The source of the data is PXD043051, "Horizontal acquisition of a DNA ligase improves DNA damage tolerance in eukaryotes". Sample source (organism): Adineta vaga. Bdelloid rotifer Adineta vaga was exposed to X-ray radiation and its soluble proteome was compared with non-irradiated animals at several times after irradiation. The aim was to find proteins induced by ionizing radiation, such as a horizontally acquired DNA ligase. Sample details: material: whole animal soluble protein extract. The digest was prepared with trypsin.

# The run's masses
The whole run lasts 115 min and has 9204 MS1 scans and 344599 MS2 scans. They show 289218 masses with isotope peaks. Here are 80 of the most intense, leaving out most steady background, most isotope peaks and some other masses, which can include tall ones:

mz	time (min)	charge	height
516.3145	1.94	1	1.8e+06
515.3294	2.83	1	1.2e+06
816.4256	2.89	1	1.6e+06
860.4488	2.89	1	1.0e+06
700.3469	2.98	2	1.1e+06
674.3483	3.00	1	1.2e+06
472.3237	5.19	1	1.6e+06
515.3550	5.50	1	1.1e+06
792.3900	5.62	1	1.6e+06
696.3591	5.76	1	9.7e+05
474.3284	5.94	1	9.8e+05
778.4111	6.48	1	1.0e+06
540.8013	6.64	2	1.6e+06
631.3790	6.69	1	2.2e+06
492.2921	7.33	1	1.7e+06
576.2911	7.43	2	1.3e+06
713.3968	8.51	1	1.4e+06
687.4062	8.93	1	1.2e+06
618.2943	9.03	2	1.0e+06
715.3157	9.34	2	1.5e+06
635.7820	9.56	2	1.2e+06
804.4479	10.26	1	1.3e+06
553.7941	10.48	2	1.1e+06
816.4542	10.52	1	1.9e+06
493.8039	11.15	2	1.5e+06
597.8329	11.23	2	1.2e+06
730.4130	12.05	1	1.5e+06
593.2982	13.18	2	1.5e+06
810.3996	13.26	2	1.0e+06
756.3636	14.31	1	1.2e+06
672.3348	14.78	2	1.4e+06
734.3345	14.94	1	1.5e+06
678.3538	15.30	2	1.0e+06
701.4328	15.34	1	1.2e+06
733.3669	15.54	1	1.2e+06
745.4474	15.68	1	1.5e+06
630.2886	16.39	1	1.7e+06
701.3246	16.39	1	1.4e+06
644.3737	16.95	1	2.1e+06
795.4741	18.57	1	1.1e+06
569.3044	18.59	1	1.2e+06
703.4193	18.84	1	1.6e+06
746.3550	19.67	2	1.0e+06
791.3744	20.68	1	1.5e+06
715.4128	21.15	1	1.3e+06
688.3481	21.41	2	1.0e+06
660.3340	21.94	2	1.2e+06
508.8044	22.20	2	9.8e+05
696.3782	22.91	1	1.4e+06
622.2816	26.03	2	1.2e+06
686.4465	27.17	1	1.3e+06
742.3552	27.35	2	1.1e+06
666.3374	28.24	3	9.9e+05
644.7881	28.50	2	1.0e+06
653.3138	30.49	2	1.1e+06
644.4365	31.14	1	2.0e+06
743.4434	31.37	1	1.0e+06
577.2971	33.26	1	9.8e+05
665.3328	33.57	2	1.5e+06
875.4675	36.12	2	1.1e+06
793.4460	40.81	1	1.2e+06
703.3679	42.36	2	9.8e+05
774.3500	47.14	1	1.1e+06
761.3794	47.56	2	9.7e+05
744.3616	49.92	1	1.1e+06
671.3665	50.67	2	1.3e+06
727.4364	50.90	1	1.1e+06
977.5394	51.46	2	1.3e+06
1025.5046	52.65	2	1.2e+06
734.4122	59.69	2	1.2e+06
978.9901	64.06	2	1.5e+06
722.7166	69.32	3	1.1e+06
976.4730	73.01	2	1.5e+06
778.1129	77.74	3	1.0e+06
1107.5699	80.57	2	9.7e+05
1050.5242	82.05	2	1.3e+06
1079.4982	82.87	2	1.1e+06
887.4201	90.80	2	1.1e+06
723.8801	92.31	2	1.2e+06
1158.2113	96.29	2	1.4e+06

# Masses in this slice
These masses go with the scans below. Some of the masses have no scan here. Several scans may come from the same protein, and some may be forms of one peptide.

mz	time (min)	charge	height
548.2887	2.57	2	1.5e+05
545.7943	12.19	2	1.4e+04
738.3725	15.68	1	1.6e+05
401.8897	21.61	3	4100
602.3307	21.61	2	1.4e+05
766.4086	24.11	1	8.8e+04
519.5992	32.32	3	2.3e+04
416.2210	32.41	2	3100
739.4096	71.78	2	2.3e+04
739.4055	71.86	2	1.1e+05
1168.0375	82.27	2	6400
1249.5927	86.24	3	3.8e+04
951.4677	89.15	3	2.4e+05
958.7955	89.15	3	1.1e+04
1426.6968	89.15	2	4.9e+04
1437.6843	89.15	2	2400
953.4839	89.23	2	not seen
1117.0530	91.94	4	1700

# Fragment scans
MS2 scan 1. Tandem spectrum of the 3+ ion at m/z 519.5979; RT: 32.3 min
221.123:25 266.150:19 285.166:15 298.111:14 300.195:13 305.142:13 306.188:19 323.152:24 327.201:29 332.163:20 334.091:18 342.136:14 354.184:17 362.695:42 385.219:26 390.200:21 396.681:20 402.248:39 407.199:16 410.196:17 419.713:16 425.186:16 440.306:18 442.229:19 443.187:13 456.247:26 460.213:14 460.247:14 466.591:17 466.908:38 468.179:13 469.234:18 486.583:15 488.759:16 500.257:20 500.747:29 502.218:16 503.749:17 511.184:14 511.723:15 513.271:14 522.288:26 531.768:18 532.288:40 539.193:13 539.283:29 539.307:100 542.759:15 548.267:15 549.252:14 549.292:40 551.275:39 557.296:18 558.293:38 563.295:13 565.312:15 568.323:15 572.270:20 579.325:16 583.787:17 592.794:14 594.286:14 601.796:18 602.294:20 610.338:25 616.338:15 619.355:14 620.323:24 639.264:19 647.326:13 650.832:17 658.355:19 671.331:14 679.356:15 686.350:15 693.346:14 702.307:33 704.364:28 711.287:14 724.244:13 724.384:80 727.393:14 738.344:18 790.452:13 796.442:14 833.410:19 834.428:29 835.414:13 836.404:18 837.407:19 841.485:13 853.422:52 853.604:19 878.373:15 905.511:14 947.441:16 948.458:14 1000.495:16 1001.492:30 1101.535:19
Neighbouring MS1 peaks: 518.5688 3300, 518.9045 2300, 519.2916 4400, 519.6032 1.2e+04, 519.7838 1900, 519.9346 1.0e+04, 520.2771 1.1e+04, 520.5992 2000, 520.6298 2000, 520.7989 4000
Assigned peaks: y4 = 539.307 | y6 = 724.384 | y7 = 853.422 | y6++ = 362.695 | y9++ = 551.275 | y3 = 402.248 | y12+++ = 466.908 | y8++ = 500.747 | b6-H2O = 539.283 | b7 = 704.364 | y4-NH3 = 522.288 | b5 = 456.247 | y3-NH3 = 385.219 | y5 = 610.338 | y9 = 1101.535 | y7-NH3 iso1 = 837.407 | b8 = 833.410 | b6 = 557.296 | y7-NH3 = 836.404 | y6-NH3++ = 354.184 | y10-H2O++ = 583.787 | b9 = 947.441 | y8 = 1000.495 | y9-NH3++ = 542.759 | b7-H2O = 686.350 | y10++ = 592.794 | y7-H2O = 835.414
Match: TGTIT(-h2o)TFENAHNLR
Probability: 0.35
Not ruled out: T(-h2o)GTITTFENAHNLR (prob. 0.30); TGT(-h2o)ITTFENAHNLR (prob. 0.25)
Same sequence; the site is what is uncertain.

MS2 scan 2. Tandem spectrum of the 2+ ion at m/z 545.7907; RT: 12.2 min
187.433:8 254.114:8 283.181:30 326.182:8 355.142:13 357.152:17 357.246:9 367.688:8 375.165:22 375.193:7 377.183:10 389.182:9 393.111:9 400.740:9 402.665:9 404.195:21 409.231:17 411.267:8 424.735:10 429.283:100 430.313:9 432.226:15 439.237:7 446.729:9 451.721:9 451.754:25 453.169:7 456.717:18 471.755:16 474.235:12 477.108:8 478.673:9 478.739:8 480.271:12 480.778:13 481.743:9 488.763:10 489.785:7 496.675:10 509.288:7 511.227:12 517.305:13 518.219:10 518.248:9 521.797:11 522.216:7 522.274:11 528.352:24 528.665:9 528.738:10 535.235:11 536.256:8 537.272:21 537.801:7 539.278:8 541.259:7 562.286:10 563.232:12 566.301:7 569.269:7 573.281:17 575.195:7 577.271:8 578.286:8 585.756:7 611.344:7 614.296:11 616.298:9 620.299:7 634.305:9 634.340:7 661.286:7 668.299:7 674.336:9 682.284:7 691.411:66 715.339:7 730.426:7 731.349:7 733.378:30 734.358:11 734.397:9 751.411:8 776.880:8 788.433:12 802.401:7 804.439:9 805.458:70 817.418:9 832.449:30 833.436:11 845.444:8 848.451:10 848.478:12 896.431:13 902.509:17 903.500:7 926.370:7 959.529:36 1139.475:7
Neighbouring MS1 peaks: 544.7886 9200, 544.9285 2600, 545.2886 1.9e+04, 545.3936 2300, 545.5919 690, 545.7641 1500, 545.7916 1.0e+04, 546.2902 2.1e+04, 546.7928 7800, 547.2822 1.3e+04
Assigned peaks: y4 = 429.283 | y7 = 805.458 | y6 = 691.411 | y9 = 959.529 | y8++ = 451.754 | y5 = 528.352 | internal-PNY = 375.165 | parent-NH3++ = 537.272 | y8 = 902.509 | y9-NH3++ = 471.755 | y9++ = 480.271 | y7-NH3 = 788.433 | internal-PNYV = 474.235 | b5 = 563.232 | a5 = 535.235 | internal-NYV = 377.183
Match: MGPNYVPGKK
Probability: 0.99

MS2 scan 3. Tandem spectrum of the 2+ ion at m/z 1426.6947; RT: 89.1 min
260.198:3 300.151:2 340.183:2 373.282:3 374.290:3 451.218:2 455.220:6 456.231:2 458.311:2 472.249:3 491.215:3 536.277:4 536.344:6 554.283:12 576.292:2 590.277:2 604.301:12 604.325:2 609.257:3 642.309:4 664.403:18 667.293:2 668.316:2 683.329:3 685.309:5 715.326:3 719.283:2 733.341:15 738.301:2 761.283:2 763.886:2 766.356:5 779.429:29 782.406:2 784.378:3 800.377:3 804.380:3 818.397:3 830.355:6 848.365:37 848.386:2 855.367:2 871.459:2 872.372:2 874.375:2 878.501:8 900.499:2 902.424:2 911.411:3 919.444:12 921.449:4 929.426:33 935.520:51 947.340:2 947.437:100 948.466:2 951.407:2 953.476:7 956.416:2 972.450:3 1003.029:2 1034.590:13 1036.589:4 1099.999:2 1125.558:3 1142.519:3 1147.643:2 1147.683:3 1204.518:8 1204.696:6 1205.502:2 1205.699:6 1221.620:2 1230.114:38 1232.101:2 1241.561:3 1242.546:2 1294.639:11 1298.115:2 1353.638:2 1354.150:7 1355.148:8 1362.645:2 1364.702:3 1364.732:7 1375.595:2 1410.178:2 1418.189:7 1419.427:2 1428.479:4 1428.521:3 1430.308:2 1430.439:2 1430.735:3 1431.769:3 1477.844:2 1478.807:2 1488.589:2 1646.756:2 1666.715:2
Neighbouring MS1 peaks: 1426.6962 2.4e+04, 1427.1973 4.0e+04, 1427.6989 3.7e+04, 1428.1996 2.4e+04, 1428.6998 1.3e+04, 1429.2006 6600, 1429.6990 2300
Assigned peaks: b8 = 947.437 | y8 = 935.520 | y22++ = 1230.114 | b7 = 848.365 | b8-H2O = 929.426 | y6 = 779.429 | y5 = 664.403 | b6 = 733.341 | y9 = 1034.590 | b5 = 604.301 | internal-PIEDV = 554.283 | a8 = 919.444 | y23++ = 1294.639 | y7 = 878.501 | b10 = 1204.518 | y17++ = 953.476 | parent-NH3++ = 1418.189 | y12 = 1364.732 | y4 = 536.344 | b7-H2O = 830.355 | y11 iso1 = 1205.699 | y11 = 1204.696 | b4 = 491.215 | y10 = 1147.683 | y2 = 260.198 | y3 = 373.282 | b6-H2O = 715.326 | y22-NH3++ = 1221.620 | b12 = 1375.595 | y18++ = 1003.029
Match: YTEPIEDVPC(cam)GNIC(cam)GLVGVDQYLIK
Probability: 0.99

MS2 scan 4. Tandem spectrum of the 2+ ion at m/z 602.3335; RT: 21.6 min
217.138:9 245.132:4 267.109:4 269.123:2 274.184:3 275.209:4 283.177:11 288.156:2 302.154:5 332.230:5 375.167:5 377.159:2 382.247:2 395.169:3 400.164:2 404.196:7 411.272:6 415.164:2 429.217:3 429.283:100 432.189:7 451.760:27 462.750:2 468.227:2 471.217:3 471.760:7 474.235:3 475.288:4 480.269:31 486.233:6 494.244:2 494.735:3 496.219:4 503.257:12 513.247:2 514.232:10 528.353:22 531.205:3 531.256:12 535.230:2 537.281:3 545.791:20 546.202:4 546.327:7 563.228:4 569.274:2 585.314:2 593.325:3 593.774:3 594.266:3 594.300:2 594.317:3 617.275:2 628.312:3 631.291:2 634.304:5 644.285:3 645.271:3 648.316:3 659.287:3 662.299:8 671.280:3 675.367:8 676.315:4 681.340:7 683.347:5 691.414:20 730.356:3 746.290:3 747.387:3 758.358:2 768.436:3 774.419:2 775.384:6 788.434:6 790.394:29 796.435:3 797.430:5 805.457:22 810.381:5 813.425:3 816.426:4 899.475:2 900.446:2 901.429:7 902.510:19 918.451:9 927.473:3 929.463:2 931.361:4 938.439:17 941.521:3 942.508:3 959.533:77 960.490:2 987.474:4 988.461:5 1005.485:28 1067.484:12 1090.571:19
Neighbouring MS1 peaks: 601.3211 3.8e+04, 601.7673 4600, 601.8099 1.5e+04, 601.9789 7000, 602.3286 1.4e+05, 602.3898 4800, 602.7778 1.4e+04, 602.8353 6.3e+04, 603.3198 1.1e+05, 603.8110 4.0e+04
Against scan 2, the neutral mass is about 113.09 Da heavier. Shared peaks include that scan's y4, y5, y6, y7, y8, y8++, y9 and y9++. Shifted by that mass: that scan's b5 to 676.315 (b6 here).
Assigned peaks: y4 = 429.283 | y9 = 959.533 | y9++ = 480.269 | y8++ = 451.760 | y5 = 528.353 | y7 = 805.457 | y10++ = 545.791 | y6 = 691.414 | y8 = 902.510 | y10 = 1090.571 | internal-PGK = 283.177 | a2 = 217.138 | y9-NH3++ = 471.760 | internal-GPNY = 432.189 | y7-NH3 = 788.434 | b7 = 775.384 | y4-H2O = 411.272 | internal-PNY = 375.167 | y3 = 332.230 | b3 = 302.154 | b5-NH3 = 496.219 | y2 = 275.209 | b2 = 245.132 | b6 = 676.315 | y10-NH3++ = 537.281 | internal-PNYV = 474.235 | y9-NH3 = 942.508 | b6-NH3 = 659.287 | a7 = 747.387 | parent-H2O++ = 593.325 | a6 = 648.316 | internal-PNYVPG = 628.312 | internal-GPN = 269.123 | internal-MGPN = 400.164 | b7-NH3 = 758.358 | b9 = 929.463 | b5 = 513.247 | internal-VPGK = 382.247
Match: IMGPNYVPGKK
Probability: 0.99
Further peaks fit a co-eluting peptide: HEQEFMEVR (2+), giving b2 = 267.109 | b3 = 395.169 | b5 = 671.280 | y5 = 681.340 | y6 = 810.381 | b7 = 931.361 | y7 = 938.439 | y8 = 1067.484

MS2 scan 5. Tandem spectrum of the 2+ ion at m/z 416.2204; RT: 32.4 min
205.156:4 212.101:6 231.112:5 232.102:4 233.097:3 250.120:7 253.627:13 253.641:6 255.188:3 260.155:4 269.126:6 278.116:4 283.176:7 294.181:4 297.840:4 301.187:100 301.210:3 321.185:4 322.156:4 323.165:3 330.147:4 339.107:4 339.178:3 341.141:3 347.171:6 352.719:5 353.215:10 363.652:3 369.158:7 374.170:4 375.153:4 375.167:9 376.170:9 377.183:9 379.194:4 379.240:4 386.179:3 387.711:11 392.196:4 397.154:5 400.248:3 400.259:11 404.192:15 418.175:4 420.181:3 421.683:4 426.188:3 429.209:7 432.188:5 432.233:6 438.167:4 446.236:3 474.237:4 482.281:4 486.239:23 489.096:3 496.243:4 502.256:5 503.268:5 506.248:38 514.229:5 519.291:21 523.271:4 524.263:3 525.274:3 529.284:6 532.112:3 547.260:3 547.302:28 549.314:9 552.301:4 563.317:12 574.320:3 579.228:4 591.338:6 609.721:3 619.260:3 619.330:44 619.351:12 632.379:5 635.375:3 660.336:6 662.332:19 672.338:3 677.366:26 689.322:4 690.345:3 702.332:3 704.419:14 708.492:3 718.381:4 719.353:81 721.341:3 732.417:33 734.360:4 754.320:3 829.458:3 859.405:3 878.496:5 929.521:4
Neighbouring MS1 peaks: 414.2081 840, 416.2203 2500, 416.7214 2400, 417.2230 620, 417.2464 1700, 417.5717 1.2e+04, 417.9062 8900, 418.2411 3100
Assigned peaks: y3 = 301.187 | y6 = 677.366 | a4 = 404.192 | y5 = 563.317 | y4 = 400.259 | y7++ = 387.711 | internal-NYV = 377.183 | internal-PNY = 375.167 | y3-H2O = 283.176 | b3 = 269.126 | y6-NH3 = 660.336 | b4 = 432.188 | b5-NH3 = 514.229 | internal-PNYV = 474.237 | y7-NH3++ = 379.194
Match: GPNYVPGK
Probability: 0.75

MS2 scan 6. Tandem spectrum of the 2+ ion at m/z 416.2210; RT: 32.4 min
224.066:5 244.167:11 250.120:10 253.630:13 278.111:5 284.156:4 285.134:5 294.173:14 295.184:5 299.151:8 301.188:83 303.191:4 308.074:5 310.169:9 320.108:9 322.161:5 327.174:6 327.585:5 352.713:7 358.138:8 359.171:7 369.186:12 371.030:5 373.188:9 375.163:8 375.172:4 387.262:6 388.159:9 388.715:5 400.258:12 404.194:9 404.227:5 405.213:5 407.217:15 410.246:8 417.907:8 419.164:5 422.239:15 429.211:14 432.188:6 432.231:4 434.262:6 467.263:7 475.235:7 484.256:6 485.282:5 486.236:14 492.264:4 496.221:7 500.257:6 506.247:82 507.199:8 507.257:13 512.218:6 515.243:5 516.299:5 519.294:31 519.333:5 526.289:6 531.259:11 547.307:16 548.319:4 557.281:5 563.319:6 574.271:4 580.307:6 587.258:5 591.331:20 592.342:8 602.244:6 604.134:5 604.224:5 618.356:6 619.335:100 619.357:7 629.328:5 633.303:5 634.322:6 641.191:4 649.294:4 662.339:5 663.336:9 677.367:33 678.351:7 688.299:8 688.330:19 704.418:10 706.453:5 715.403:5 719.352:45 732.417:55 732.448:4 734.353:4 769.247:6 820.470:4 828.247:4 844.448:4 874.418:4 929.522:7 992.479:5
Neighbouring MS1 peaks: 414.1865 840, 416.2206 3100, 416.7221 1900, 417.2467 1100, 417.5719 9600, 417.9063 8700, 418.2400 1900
Assigned peaks: y3 = 301.188 | y6 = 677.367 | parent-H2O++ = 407.217 | y4 = 400.258 | b5 = 531.259 | a4 = 404.194 | b4 = 432.188 | y5 = 563.319 | y3-NH3 = 284.156
Match: GPNYVPGK
Probability: 0.55

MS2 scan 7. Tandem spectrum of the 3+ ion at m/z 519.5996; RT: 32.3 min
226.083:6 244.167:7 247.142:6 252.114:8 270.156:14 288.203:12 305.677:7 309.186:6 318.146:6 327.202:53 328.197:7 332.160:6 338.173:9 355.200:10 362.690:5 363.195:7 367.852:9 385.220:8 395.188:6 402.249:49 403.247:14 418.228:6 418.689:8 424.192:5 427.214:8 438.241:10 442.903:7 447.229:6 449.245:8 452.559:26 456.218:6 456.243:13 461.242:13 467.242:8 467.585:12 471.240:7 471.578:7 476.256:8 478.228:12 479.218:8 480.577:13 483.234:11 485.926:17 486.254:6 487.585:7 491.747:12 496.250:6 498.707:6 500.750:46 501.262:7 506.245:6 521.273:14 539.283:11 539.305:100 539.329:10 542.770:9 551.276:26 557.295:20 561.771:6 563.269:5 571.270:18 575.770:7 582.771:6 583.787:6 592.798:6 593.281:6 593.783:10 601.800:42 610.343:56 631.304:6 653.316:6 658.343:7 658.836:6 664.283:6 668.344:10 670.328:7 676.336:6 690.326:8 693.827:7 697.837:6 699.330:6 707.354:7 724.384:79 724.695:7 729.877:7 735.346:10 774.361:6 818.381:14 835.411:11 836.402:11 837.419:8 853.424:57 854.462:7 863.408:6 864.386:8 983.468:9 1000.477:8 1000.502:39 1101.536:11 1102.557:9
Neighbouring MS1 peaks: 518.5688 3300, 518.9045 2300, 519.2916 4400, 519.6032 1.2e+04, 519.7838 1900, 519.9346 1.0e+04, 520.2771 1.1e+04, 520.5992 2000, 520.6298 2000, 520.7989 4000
Assigned peaks: y4 = 539.305 | y6 = 724.384 | y7 = 853.424 | y5 = 610.343 | a4 = 327.202 | y3 = 402.249 | y8++ = 500.750 | y10++ = 601.800 | y8 = 1000.502 | y9++ = 551.276 | b6 = 557.295 | y4++ = 270.156 | b5 = 456.243 | y8-H2O++ = 491.747 | y2 = 288.203 | b6-H2O = 539.283 | y9 = 1101.536 | y7-NH3 = 836.402 | y7-H2O = 835.411 | b4 = 355.200 | b5-H2O = 438.241 | y9-NH3++ = 542.770 | y8-NH3 = 983.468 | y7++ = 427.214 | b10-H2O = 1000.477 | y3-NH3 = 385.220 | y11++ = 658.343 | y6-NH3 = 707.354 | y5++ = 305.677 | y10-H2O++ = 592.798 | y10-NH3++ = 593.281 | y6++ = 362.690
Match: T(-h2o)GTITTFENAHNLR
Probability: 0.50
Not ruled out: TGT(-h2o)ITTFENAHNLR (prob. 0.40)
Same sequence; the site is what is uncertain.

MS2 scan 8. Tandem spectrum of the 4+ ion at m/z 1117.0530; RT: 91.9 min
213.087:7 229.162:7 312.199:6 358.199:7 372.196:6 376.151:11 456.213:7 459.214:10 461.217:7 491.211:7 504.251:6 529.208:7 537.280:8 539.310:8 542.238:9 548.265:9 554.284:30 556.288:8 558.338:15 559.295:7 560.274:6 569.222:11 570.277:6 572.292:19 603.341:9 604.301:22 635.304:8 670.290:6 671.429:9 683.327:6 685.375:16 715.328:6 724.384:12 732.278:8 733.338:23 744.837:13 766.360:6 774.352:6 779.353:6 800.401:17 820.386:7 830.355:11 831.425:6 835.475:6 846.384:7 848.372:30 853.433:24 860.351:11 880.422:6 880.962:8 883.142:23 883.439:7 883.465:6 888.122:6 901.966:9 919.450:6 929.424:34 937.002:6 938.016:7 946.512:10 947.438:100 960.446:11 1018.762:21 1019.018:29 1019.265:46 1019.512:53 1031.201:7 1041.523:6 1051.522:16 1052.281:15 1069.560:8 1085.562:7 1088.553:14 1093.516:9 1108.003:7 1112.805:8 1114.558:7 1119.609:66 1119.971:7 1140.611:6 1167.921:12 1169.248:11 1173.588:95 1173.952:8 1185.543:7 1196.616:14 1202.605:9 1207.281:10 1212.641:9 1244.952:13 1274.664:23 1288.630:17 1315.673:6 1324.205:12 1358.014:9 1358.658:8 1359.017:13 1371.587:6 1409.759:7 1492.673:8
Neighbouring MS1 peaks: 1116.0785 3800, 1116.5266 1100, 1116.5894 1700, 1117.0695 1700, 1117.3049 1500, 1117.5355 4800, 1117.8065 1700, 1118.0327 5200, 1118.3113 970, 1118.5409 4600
Assigned peaks: b8 = 947.438 | y31+++ = 1173.588 | y36++++ iso3 = 1019.512 | y36++++ iso2 = 1019.265 | b8-H2O = 929.424 | internal-PIEDV = 554.284 | b7 = 848.372 | y36++++ iso1 = 1019.018 | y7 = 853.433 | b6 = 733.338 | y23+++ = 883.142 | y22++ = 1274.664 | b5 = 604.301 | y36++++ = 1018.762 | y20++ = 1196.616 | y33+++ = 1244.952 | y23++ = 1324.205 | y6 = 724.384 | b7-H2O = 830.355 | b3-H2O = 376.151 | internal-PC(cam)GNI = 542.238 | y10 = 1202.605 | y36+++ = 1358.014 | parent-NH3++++ = 1112.805 | y4 = 539.310 | b4 = 491.211 | y10-NH3 = 1185.543 | y11 = 1315.673 | y16++ = 937.002 | b6-H2O = 715.328
Match: YTEPIEDVPC(cam)GNIC(cam)GLVGVDQYLIK(cam)TGTITTFENAHNLR
Probability: 0.35

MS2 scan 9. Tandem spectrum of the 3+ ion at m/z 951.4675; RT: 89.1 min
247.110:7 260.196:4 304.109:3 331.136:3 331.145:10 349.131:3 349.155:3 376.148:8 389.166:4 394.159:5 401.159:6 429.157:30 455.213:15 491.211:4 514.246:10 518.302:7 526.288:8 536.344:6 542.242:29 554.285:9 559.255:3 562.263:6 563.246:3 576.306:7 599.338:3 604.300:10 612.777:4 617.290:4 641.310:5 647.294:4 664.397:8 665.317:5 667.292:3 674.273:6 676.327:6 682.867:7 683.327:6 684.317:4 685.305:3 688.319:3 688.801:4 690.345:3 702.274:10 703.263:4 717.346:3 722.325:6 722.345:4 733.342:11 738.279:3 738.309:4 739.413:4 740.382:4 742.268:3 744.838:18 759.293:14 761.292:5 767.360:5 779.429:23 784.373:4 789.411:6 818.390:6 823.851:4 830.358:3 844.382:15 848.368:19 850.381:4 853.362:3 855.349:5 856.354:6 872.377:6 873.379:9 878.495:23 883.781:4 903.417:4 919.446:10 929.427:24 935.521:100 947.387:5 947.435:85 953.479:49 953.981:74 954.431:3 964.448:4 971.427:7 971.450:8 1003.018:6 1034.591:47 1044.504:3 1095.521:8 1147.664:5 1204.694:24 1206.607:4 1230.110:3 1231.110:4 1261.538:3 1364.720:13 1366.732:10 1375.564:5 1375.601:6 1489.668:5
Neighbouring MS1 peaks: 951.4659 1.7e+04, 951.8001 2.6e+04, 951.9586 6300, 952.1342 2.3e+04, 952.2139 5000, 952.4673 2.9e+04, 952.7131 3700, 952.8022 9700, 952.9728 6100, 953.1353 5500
Same neutral mass as scan 3, at another charge and at about the same time. The peaks in common include that scan's y8, y9, y10, y11, y12, y17++, y18++ and y22++.
Assigned peaks: y8 = 935.521 | b8 = 947.435 | y17++ iso1 = 953.981 | y17++ = 953.479 | y9 = 1034.591 | internal-PC(cam)GN = 429.157 | internal-PC(cam)GNI = 542.242 | y11 = 1204.694 | b8-H2O = 929.427 | y7 = 878.495 | y6 = 779.429 | b7 = 848.368 | internal-PIED = 455.213 | y12 = 1364.720 | b6 = 733.342 | internal-IC(cam)G = 331.145 | b5 = 604.300 | a8 = 919.446 | internal-PC(cam)GNIC(cam) = 702.274 | internal-PIEDV = 554.285 | b3-H2O = 376.148 | y5 = 664.397 | a5 = 576.306 | b2-H2O = 247.110 | y12++ = 682.867 | b12 = 1375.601 | y18++ = 1003.018 | y4 = 536.344 | b3 = 394.159 | y10 = 1147.664 | b4 = 491.211 | y13++ = 739.413 | y2 = 260.196 | b9 = 1044.504 | y22++ = 1230.110 | b7-H2O = 830.358 | b11 = 1261.538
Match: YTEPIEDVPC(cam)GNIC(cam)GLVGVDQYLIK
Probability: 0.99

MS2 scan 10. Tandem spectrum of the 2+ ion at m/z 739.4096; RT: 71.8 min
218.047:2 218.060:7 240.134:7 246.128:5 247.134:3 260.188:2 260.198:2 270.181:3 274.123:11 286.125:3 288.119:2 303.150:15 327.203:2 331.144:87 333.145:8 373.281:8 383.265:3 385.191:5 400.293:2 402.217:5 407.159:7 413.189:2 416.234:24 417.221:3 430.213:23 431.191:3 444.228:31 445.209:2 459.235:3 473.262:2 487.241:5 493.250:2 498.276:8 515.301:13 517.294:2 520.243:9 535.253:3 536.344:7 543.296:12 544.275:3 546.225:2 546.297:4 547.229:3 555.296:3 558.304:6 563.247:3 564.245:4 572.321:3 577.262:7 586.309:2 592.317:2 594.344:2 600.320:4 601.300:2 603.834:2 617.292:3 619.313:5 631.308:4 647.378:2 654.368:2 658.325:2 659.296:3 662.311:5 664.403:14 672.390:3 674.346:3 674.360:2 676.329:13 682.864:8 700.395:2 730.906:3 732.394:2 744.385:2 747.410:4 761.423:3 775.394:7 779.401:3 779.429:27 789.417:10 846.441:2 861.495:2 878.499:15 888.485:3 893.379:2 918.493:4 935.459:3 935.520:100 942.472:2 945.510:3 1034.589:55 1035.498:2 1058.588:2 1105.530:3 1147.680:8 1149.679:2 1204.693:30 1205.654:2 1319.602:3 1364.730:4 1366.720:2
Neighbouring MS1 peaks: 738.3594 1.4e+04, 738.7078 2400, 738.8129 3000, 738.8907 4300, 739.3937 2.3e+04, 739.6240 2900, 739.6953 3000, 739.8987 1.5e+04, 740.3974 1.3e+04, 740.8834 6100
Compared with scan 3, the neutral mass is about 1374.57 Da lighter. Shared peaks include that scan's y5, y6, y7, y8, y9, y10, y11 and y12.
Assigned peaks: y8 = 935.520 | b3 = 331.144 | y9 = 1034.589 | b4 = 444.228 | y11 = 1204.693 | y6 = 779.429 | a4 = 416.234 | internal-C(cam)GLV = 430.213 | a3 = 303.150 | y7 = 878.499 | y5 = 664.403 | a5 = 515.301 | b5 = 543.296 | b2 = 274.123 | internal-DQYL = 520.243 | y3 = 373.281 | y10 = 1147.680 | y12++ = 682.864 | y4 = 536.344 | internal-DQY = 407.159 | internal-C(cam)G = 218.060 | a2 = 246.128 | b6 = 600.320 | y12 = 1364.730 | y8-NH3 = 918.493 | y6-H2O = 761.423 | a6 = 572.321 | internal-GLV = 270.181 | b10 = 1105.530 | y2 = 260.198 | y5-NH3 = 647.378 | internal-GLVG = 327.203 | b9 = 942.472
Match: IC(cam)GLVGVDQYLIK
Probability: 0.99

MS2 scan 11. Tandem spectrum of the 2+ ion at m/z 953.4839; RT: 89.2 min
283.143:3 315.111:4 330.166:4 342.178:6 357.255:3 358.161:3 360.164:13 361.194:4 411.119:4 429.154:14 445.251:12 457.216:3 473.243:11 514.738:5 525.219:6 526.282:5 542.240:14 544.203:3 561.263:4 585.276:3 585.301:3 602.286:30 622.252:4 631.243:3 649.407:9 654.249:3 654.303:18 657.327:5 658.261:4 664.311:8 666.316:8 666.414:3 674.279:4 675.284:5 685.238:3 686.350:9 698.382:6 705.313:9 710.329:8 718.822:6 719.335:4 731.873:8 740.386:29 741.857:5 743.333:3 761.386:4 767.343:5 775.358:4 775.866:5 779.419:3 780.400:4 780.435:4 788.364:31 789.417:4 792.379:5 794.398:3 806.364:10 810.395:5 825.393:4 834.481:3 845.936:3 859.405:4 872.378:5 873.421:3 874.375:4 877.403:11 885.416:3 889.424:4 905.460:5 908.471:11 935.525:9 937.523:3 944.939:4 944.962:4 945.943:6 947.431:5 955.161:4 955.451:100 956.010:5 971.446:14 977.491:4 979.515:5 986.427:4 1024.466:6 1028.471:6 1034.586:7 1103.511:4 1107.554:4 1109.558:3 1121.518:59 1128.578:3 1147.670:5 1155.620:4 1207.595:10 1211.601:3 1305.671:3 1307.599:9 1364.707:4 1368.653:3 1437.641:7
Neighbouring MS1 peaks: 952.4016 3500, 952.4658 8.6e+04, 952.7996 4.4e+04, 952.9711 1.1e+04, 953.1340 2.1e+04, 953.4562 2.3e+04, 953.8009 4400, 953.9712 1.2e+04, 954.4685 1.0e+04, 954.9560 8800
Relative to scan 10, this peptide measures about 428.15 Da heavier. The peaks in common include scan 10's y6, y8, y9, y10 and y12. Moved by the same mass: scan 10's b4 to 872.378 (b8 here), b5 to 971.446 (b9 here), b6 to 1028.471 (b10 here).
Assigned peaks: b5 = 542.240 | b4 = 429.154 | b9 = 971.446 | y8 = 935.525 | y9 = 1034.586 | b5-NH3 = 525.219 | b10 = 1028.471 | b8 = 872.378 | y10 = 1147.670 | b3 = 315.111 | y12 = 1364.707 | parent-NH3++ = 944.962 | y6 = 779.419 | b6-NH3 = 685.238
Match: PC(cam)GNIC(cam)GLVGVDQYLIK
Probability: 0.90

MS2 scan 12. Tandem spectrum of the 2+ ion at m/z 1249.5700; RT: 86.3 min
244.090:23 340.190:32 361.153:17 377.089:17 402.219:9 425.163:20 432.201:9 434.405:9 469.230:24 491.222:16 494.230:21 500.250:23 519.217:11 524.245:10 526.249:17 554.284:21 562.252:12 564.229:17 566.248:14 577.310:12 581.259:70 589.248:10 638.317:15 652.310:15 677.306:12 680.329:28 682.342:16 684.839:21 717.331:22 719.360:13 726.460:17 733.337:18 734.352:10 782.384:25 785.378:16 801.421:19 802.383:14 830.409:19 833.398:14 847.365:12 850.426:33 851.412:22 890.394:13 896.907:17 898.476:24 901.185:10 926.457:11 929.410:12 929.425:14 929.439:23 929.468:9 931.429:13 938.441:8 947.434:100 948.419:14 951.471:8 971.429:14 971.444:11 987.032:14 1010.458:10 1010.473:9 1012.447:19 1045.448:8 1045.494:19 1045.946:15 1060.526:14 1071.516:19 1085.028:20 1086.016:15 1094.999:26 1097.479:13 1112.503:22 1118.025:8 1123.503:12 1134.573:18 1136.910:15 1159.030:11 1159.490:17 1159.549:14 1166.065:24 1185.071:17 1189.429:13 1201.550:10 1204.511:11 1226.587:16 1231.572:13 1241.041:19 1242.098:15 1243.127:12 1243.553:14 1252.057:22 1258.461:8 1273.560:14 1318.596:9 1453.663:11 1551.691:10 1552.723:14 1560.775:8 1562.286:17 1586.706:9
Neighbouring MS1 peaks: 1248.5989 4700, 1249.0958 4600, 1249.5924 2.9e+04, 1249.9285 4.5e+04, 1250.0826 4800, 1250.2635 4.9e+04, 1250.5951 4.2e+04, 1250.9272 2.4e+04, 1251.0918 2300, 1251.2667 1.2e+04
Against scan 3, this peptide measures about 354.25 Da lighter. Recurring here: scan 3's b4, b6, b8 and b10. Moved by the same mass: scan 3's y7 to 524.245 (y4 here), y8 to 581.259 (y5 here), y9 to 680.329 (y6 here).
Assigned peaks: b8 = 947.434 | y5 = 581.259 | y8 = 850.426 | y6 = 680.329 | internal-EPIE = 469.230 | internal-PIEDV = 554.284 | y3 = 425.163 | parent-NH3++ = 1241.041 | b6 = 733.337 | y5-NH3 = 564.229 | b4 = 491.222 | b11-H2O = 1243.553 | y8-NH3 = 833.398 | b8-H2O = 929.425 | b10 = 1204.511 | y9 = 1010.458 | y4 = 524.245 | y14 = 1551.691
Match: YTEPIEDVPC(cam)GNIC(cam)GLVGVDQY
Probability: 0.90

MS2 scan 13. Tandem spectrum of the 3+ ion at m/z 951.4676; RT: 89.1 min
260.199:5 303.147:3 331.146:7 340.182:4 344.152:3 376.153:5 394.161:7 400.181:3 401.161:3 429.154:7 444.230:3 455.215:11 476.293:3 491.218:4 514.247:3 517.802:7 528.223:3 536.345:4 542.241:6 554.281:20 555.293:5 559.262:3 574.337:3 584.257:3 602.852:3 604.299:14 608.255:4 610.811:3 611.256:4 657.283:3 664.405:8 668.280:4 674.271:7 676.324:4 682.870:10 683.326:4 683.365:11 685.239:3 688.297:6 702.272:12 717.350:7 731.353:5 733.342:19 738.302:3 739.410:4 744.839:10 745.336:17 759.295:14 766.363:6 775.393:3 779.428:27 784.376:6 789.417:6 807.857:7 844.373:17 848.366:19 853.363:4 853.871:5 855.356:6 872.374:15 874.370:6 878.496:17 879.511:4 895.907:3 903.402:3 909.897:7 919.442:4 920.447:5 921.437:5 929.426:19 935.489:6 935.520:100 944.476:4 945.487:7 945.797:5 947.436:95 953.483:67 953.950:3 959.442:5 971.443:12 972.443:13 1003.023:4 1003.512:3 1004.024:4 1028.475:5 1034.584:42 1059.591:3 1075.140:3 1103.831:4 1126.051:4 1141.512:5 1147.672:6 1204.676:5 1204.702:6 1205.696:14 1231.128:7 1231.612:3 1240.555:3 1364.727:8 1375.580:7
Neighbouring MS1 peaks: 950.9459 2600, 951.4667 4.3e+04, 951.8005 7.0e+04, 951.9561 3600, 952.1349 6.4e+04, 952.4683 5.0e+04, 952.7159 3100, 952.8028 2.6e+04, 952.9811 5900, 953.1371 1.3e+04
Same precursor as scan 9 and at about the same time. Shared peaks include scan 9's y9, y10, y11, y12, y12++, y13++, y17++ and y18++.
Assigned peaks: y8 = 935.520 | b8 = 947.436 | y17++ = 953.483 | y9 = 1034.584 | y6 = 779.428 | internal-PIEDV = 554.281 | b7 = 848.366 | b8-H2O = 929.426 | b6 = 733.342 | y7 = 878.496 | b5 = 604.299 | internal-PC(cam)GNIC(cam) = 702.272 | internal-PIED = 455.215 | y12++ iso1 = 683.365 | y12++ = 682.870 | y12 = 1364.727 | y5 = 664.405 | b3 = 394.161 | y9++ = 517.802 | internal-PC(cam)GN = 429.154 | internal-IC(cam)G = 331.146 | b12 = 1375.580 | y10 = 1147.672 | internal-PC(cam)GNI = 542.241 | y11 = 1204.702 | y2 = 260.199 | b3-H2O = 376.153 | parent-NH3+++ = 945.797 | a8 iso1 = 920.447 | a8 = 919.442 | y18++ = 1003.023 | y13++ = 739.410 | b4 = 491.218 | y4 = 536.345 | y17-H2O++ = 944.476 | y10++ = 574.337 | internal-IC(cam)GL = 444.230 | internal-GVDQ = 400.181 | y11++ = 602.852
Match: YTEPIEDVPC(cam)GNIC(cam)GLVGVDQYLIK
Probability: 0.99

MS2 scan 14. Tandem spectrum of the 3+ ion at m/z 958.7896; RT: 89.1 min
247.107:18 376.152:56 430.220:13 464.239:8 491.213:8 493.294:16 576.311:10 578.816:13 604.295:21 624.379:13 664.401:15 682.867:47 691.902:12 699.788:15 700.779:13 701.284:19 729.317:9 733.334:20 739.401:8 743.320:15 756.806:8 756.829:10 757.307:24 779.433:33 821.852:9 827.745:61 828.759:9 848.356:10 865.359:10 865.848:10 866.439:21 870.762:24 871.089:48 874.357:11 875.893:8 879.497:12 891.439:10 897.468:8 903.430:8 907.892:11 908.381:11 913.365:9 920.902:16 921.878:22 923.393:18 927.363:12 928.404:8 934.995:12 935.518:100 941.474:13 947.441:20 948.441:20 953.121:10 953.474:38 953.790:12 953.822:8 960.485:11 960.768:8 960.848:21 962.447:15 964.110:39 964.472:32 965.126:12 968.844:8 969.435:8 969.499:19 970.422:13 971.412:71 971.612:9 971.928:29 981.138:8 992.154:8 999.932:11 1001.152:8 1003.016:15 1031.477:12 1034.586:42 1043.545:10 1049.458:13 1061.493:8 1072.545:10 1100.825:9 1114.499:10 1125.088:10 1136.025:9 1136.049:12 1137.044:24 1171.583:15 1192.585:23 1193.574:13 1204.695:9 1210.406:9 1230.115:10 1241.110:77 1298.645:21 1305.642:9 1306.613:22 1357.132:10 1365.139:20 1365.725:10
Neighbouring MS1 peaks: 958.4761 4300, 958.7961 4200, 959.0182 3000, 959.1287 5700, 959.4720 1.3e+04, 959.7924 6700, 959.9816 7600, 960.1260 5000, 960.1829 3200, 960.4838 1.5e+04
Against scan 13, this peptide measures about 21.97 Da heavier. Recurring here: scan 13's y6, y8, y9, y11, y12++, y13++, y17++ and y18++.
Assigned peaks: y8 = 935.518 | y22++ = 1241.110 | y22+++ = 827.745 | b3-H2O = 376.152 | y23+++ iso1 = 871.089 | y12++ = 682.867 | y9 = 1034.586 | y17++ = 953.474 | y6 = 779.433 | y23+++ = 870.762 | y21++ = 1192.585 | b5 = 604.295 | b6 = 733.334 | b2-H2O = 247.107 | y5 = 664.401 | y18++ = 1003.016 | y20++ = 1136.049 | parent-NH3+++ = 953.121 | y23++ = 1305.642 | y11 = 1204.695 | b4 = 491.213 | y13++ = 739.401 | b8 = 969.435
Match: YTEPIEDVPC(cam)GNIC(cam)GLVGVDQYLIK plus a sodium ion in place of a proton (+21.982 Da), site not determined
Probability: 0.90

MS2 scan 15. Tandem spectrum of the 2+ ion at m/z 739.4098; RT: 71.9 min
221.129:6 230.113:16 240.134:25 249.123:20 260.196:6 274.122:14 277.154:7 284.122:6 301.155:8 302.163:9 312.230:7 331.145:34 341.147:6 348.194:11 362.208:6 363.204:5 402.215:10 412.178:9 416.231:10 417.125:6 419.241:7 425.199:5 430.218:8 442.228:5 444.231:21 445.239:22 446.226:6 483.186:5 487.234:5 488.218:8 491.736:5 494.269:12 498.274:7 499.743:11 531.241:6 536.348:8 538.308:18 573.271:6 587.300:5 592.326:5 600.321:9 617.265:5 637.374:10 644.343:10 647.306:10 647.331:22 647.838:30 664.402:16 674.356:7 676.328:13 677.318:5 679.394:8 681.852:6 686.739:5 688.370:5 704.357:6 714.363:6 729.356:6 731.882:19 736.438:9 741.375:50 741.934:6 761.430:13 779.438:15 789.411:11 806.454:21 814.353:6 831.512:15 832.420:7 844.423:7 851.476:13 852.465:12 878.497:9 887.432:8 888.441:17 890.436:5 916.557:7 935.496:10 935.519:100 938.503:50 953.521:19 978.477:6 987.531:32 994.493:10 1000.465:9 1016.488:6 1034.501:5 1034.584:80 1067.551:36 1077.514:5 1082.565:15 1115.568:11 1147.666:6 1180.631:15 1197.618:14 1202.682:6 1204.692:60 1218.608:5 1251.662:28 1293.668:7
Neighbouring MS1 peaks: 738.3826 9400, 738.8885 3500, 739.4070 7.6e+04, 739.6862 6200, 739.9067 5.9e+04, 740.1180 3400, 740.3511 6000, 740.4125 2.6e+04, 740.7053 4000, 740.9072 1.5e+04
The same precursor as scan 10 and at about the same time. Shared peaks include that scan's y4, y5, y6, y7, y8, y9, y10 and y11.
Assigned peaks: y8 = 935.519 | y9 = 1034.584 | y11 = 1204.692 | b3 = 331.145 | b4 = 444.231 | y5 = 664.402 | y6 = 779.438 | b2 = 274.122 | y6-H2O = 761.430 | a4 = 416.231 | b6 = 600.321 | y7 = 878.497 | y4 = 536.348 | y12-NH3++ = 674.356 | y10 = 1147.666 | y2 = 260.196 | b11 = 1218.608
Match: IC(cam)GLVGVDQYLIK
Probability: 0.99

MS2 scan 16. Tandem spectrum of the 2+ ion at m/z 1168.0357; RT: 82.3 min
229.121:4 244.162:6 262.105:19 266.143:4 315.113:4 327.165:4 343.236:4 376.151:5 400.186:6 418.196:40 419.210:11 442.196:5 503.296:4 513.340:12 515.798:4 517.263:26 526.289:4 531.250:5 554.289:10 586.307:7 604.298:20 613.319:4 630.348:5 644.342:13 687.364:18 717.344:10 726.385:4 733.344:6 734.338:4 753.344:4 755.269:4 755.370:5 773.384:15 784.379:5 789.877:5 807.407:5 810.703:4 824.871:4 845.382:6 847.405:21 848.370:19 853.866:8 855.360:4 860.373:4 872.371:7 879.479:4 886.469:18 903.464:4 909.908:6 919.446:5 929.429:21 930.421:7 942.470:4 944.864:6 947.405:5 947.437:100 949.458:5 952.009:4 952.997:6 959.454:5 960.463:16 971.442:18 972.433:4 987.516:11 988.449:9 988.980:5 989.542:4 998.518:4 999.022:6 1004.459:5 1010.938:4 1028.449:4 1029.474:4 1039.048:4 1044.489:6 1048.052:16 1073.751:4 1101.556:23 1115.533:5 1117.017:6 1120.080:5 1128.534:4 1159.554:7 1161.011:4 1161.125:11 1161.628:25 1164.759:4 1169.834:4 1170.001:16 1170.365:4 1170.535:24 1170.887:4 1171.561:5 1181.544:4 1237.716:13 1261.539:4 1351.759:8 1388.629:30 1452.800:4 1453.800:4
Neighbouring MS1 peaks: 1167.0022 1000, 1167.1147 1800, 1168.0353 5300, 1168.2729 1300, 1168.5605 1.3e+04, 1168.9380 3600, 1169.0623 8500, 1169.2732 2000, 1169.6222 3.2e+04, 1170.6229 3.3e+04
Compared with scan 12, the neutral mass is about 163.07 Da lighter. Shared peaks include that scan's b6 and b8. Shifted by that mass: scan 12's y5 to 418.196 (y4 here), y6 to 517.263 (y5 here), y8 to 687.364 (y7 here), y9 to 847.405 (y8 here), y14 to 1388.629 (y13 here).
Assigned peaks: b8 = 947.437 | y4 = 418.196 | y13 = 1388.629 | y5 = 517.263 | b8-H2O = 929.429 | y8 = 847.405 | b5 = 604.298 | y2 = 262.105 | b7 = 848.370 | y7 = 687.364 | b9 = 1044.489 | y4-H2O = 400.186 | b6 = 733.344 | y6 = 630.348 | a8 = 919.446 | b3-H2O = 376.151 | internal-PC(cam)G = 315.113 | y6-NH3 = 613.319 | b11 = 1261.539 | y9-H2O = 942.470
Match: YTEPIEDVPC(cam)GNIC(cam)GLVGVDQ
Probability: 0.99

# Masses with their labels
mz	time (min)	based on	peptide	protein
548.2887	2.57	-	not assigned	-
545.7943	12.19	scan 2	MGPNYVPGKK	Tr-type G domain-containing protein (A0A814UJL4)
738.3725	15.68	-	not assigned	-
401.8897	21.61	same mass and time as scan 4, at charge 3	IMGPNYVPGKK	Tr-type G domain-containing protein (A0A814UJL4)
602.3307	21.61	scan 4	IMGPNYVPGKK	Tr-type G domain-containing protein (A0A814UJL4)
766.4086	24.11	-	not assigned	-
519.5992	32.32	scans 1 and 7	T(-h2o)GTITTFENAHNLR (site uncertain)	Tr-type G domain-containing protein (A0A814UJL4)
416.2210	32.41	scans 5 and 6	GPNYVPGK (uncertain)	Tr-type G domain-containing protein (A0A814UJL4), if the peptide is right
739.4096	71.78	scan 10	IC(cam)GLVGVDQYLIK	Tr-type G domain-containing protein (A0A814UJL4)
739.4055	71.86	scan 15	IC(cam)GLVGVDQYLIK	Tr-type G domain-containing protein (A0A814UJL4)
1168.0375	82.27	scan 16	YTEPIEDVPC(cam)GNIC(cam)GLVGVDQ	Tr-type G domain-containing protein (A0A814UJL4)
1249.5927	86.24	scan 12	YTEPIEDVPC(cam)GNIC(cam)GLVGVDQY	Tr-type G domain-containing protein (A0A814UJL4)
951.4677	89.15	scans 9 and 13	YTEPIEDVPC(cam)GNIC(cam)GLVGVDQYLIK	Tr-type G domain-containing protein (A0A814UJL4)
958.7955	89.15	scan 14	YTEPIEDVPC(cam)GNIC(cam)GLVGVDQYLIK plus a sodium ion in place of a proton (+21.982 Da), site not determined	Tr-type G domain-containing protein (A0A814UJL4)
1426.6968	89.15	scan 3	YTEPIEDVPC(cam)GNIC(cam)GLVGVDQYLIK	Tr-type G domain-containing protein (A0A814UJL4)
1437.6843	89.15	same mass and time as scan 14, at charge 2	YTEPIEDVPC(cam)GNIC(cam)GLVGVDQYLIK and a sodium ion in place of a proton (+21.982 Da), position not fixed by the fragments	Tr-type G domain-containing protein (A0A814UJL4)
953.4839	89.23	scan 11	PC(cam)GNIC(cam)GLVGVDQYLIK	Tr-type G domain-containing protein (A0A814UJL4)
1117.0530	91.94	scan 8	YTEPIEDVPC(cam)GNIC(cam)GLVGVDQYLIK(cam)TGTITTFENAHNLR (only a guess)	Tr-type G domain-containing protein (A0A814UJL4), if the peptide is right

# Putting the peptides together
- Scans 1, 2, 3, 4, 7, 9, 10, 11, 12, 13, 14, 15 and 16: 8 peptides of Tr-type G domain-containing protein (IZO911_LOCUS27086, A0A814UJL4, Adineta steineri). These scans cover residues 416-426 and 444-482 of its 845 residues. Scans 5, 6 and 8 may belong here too.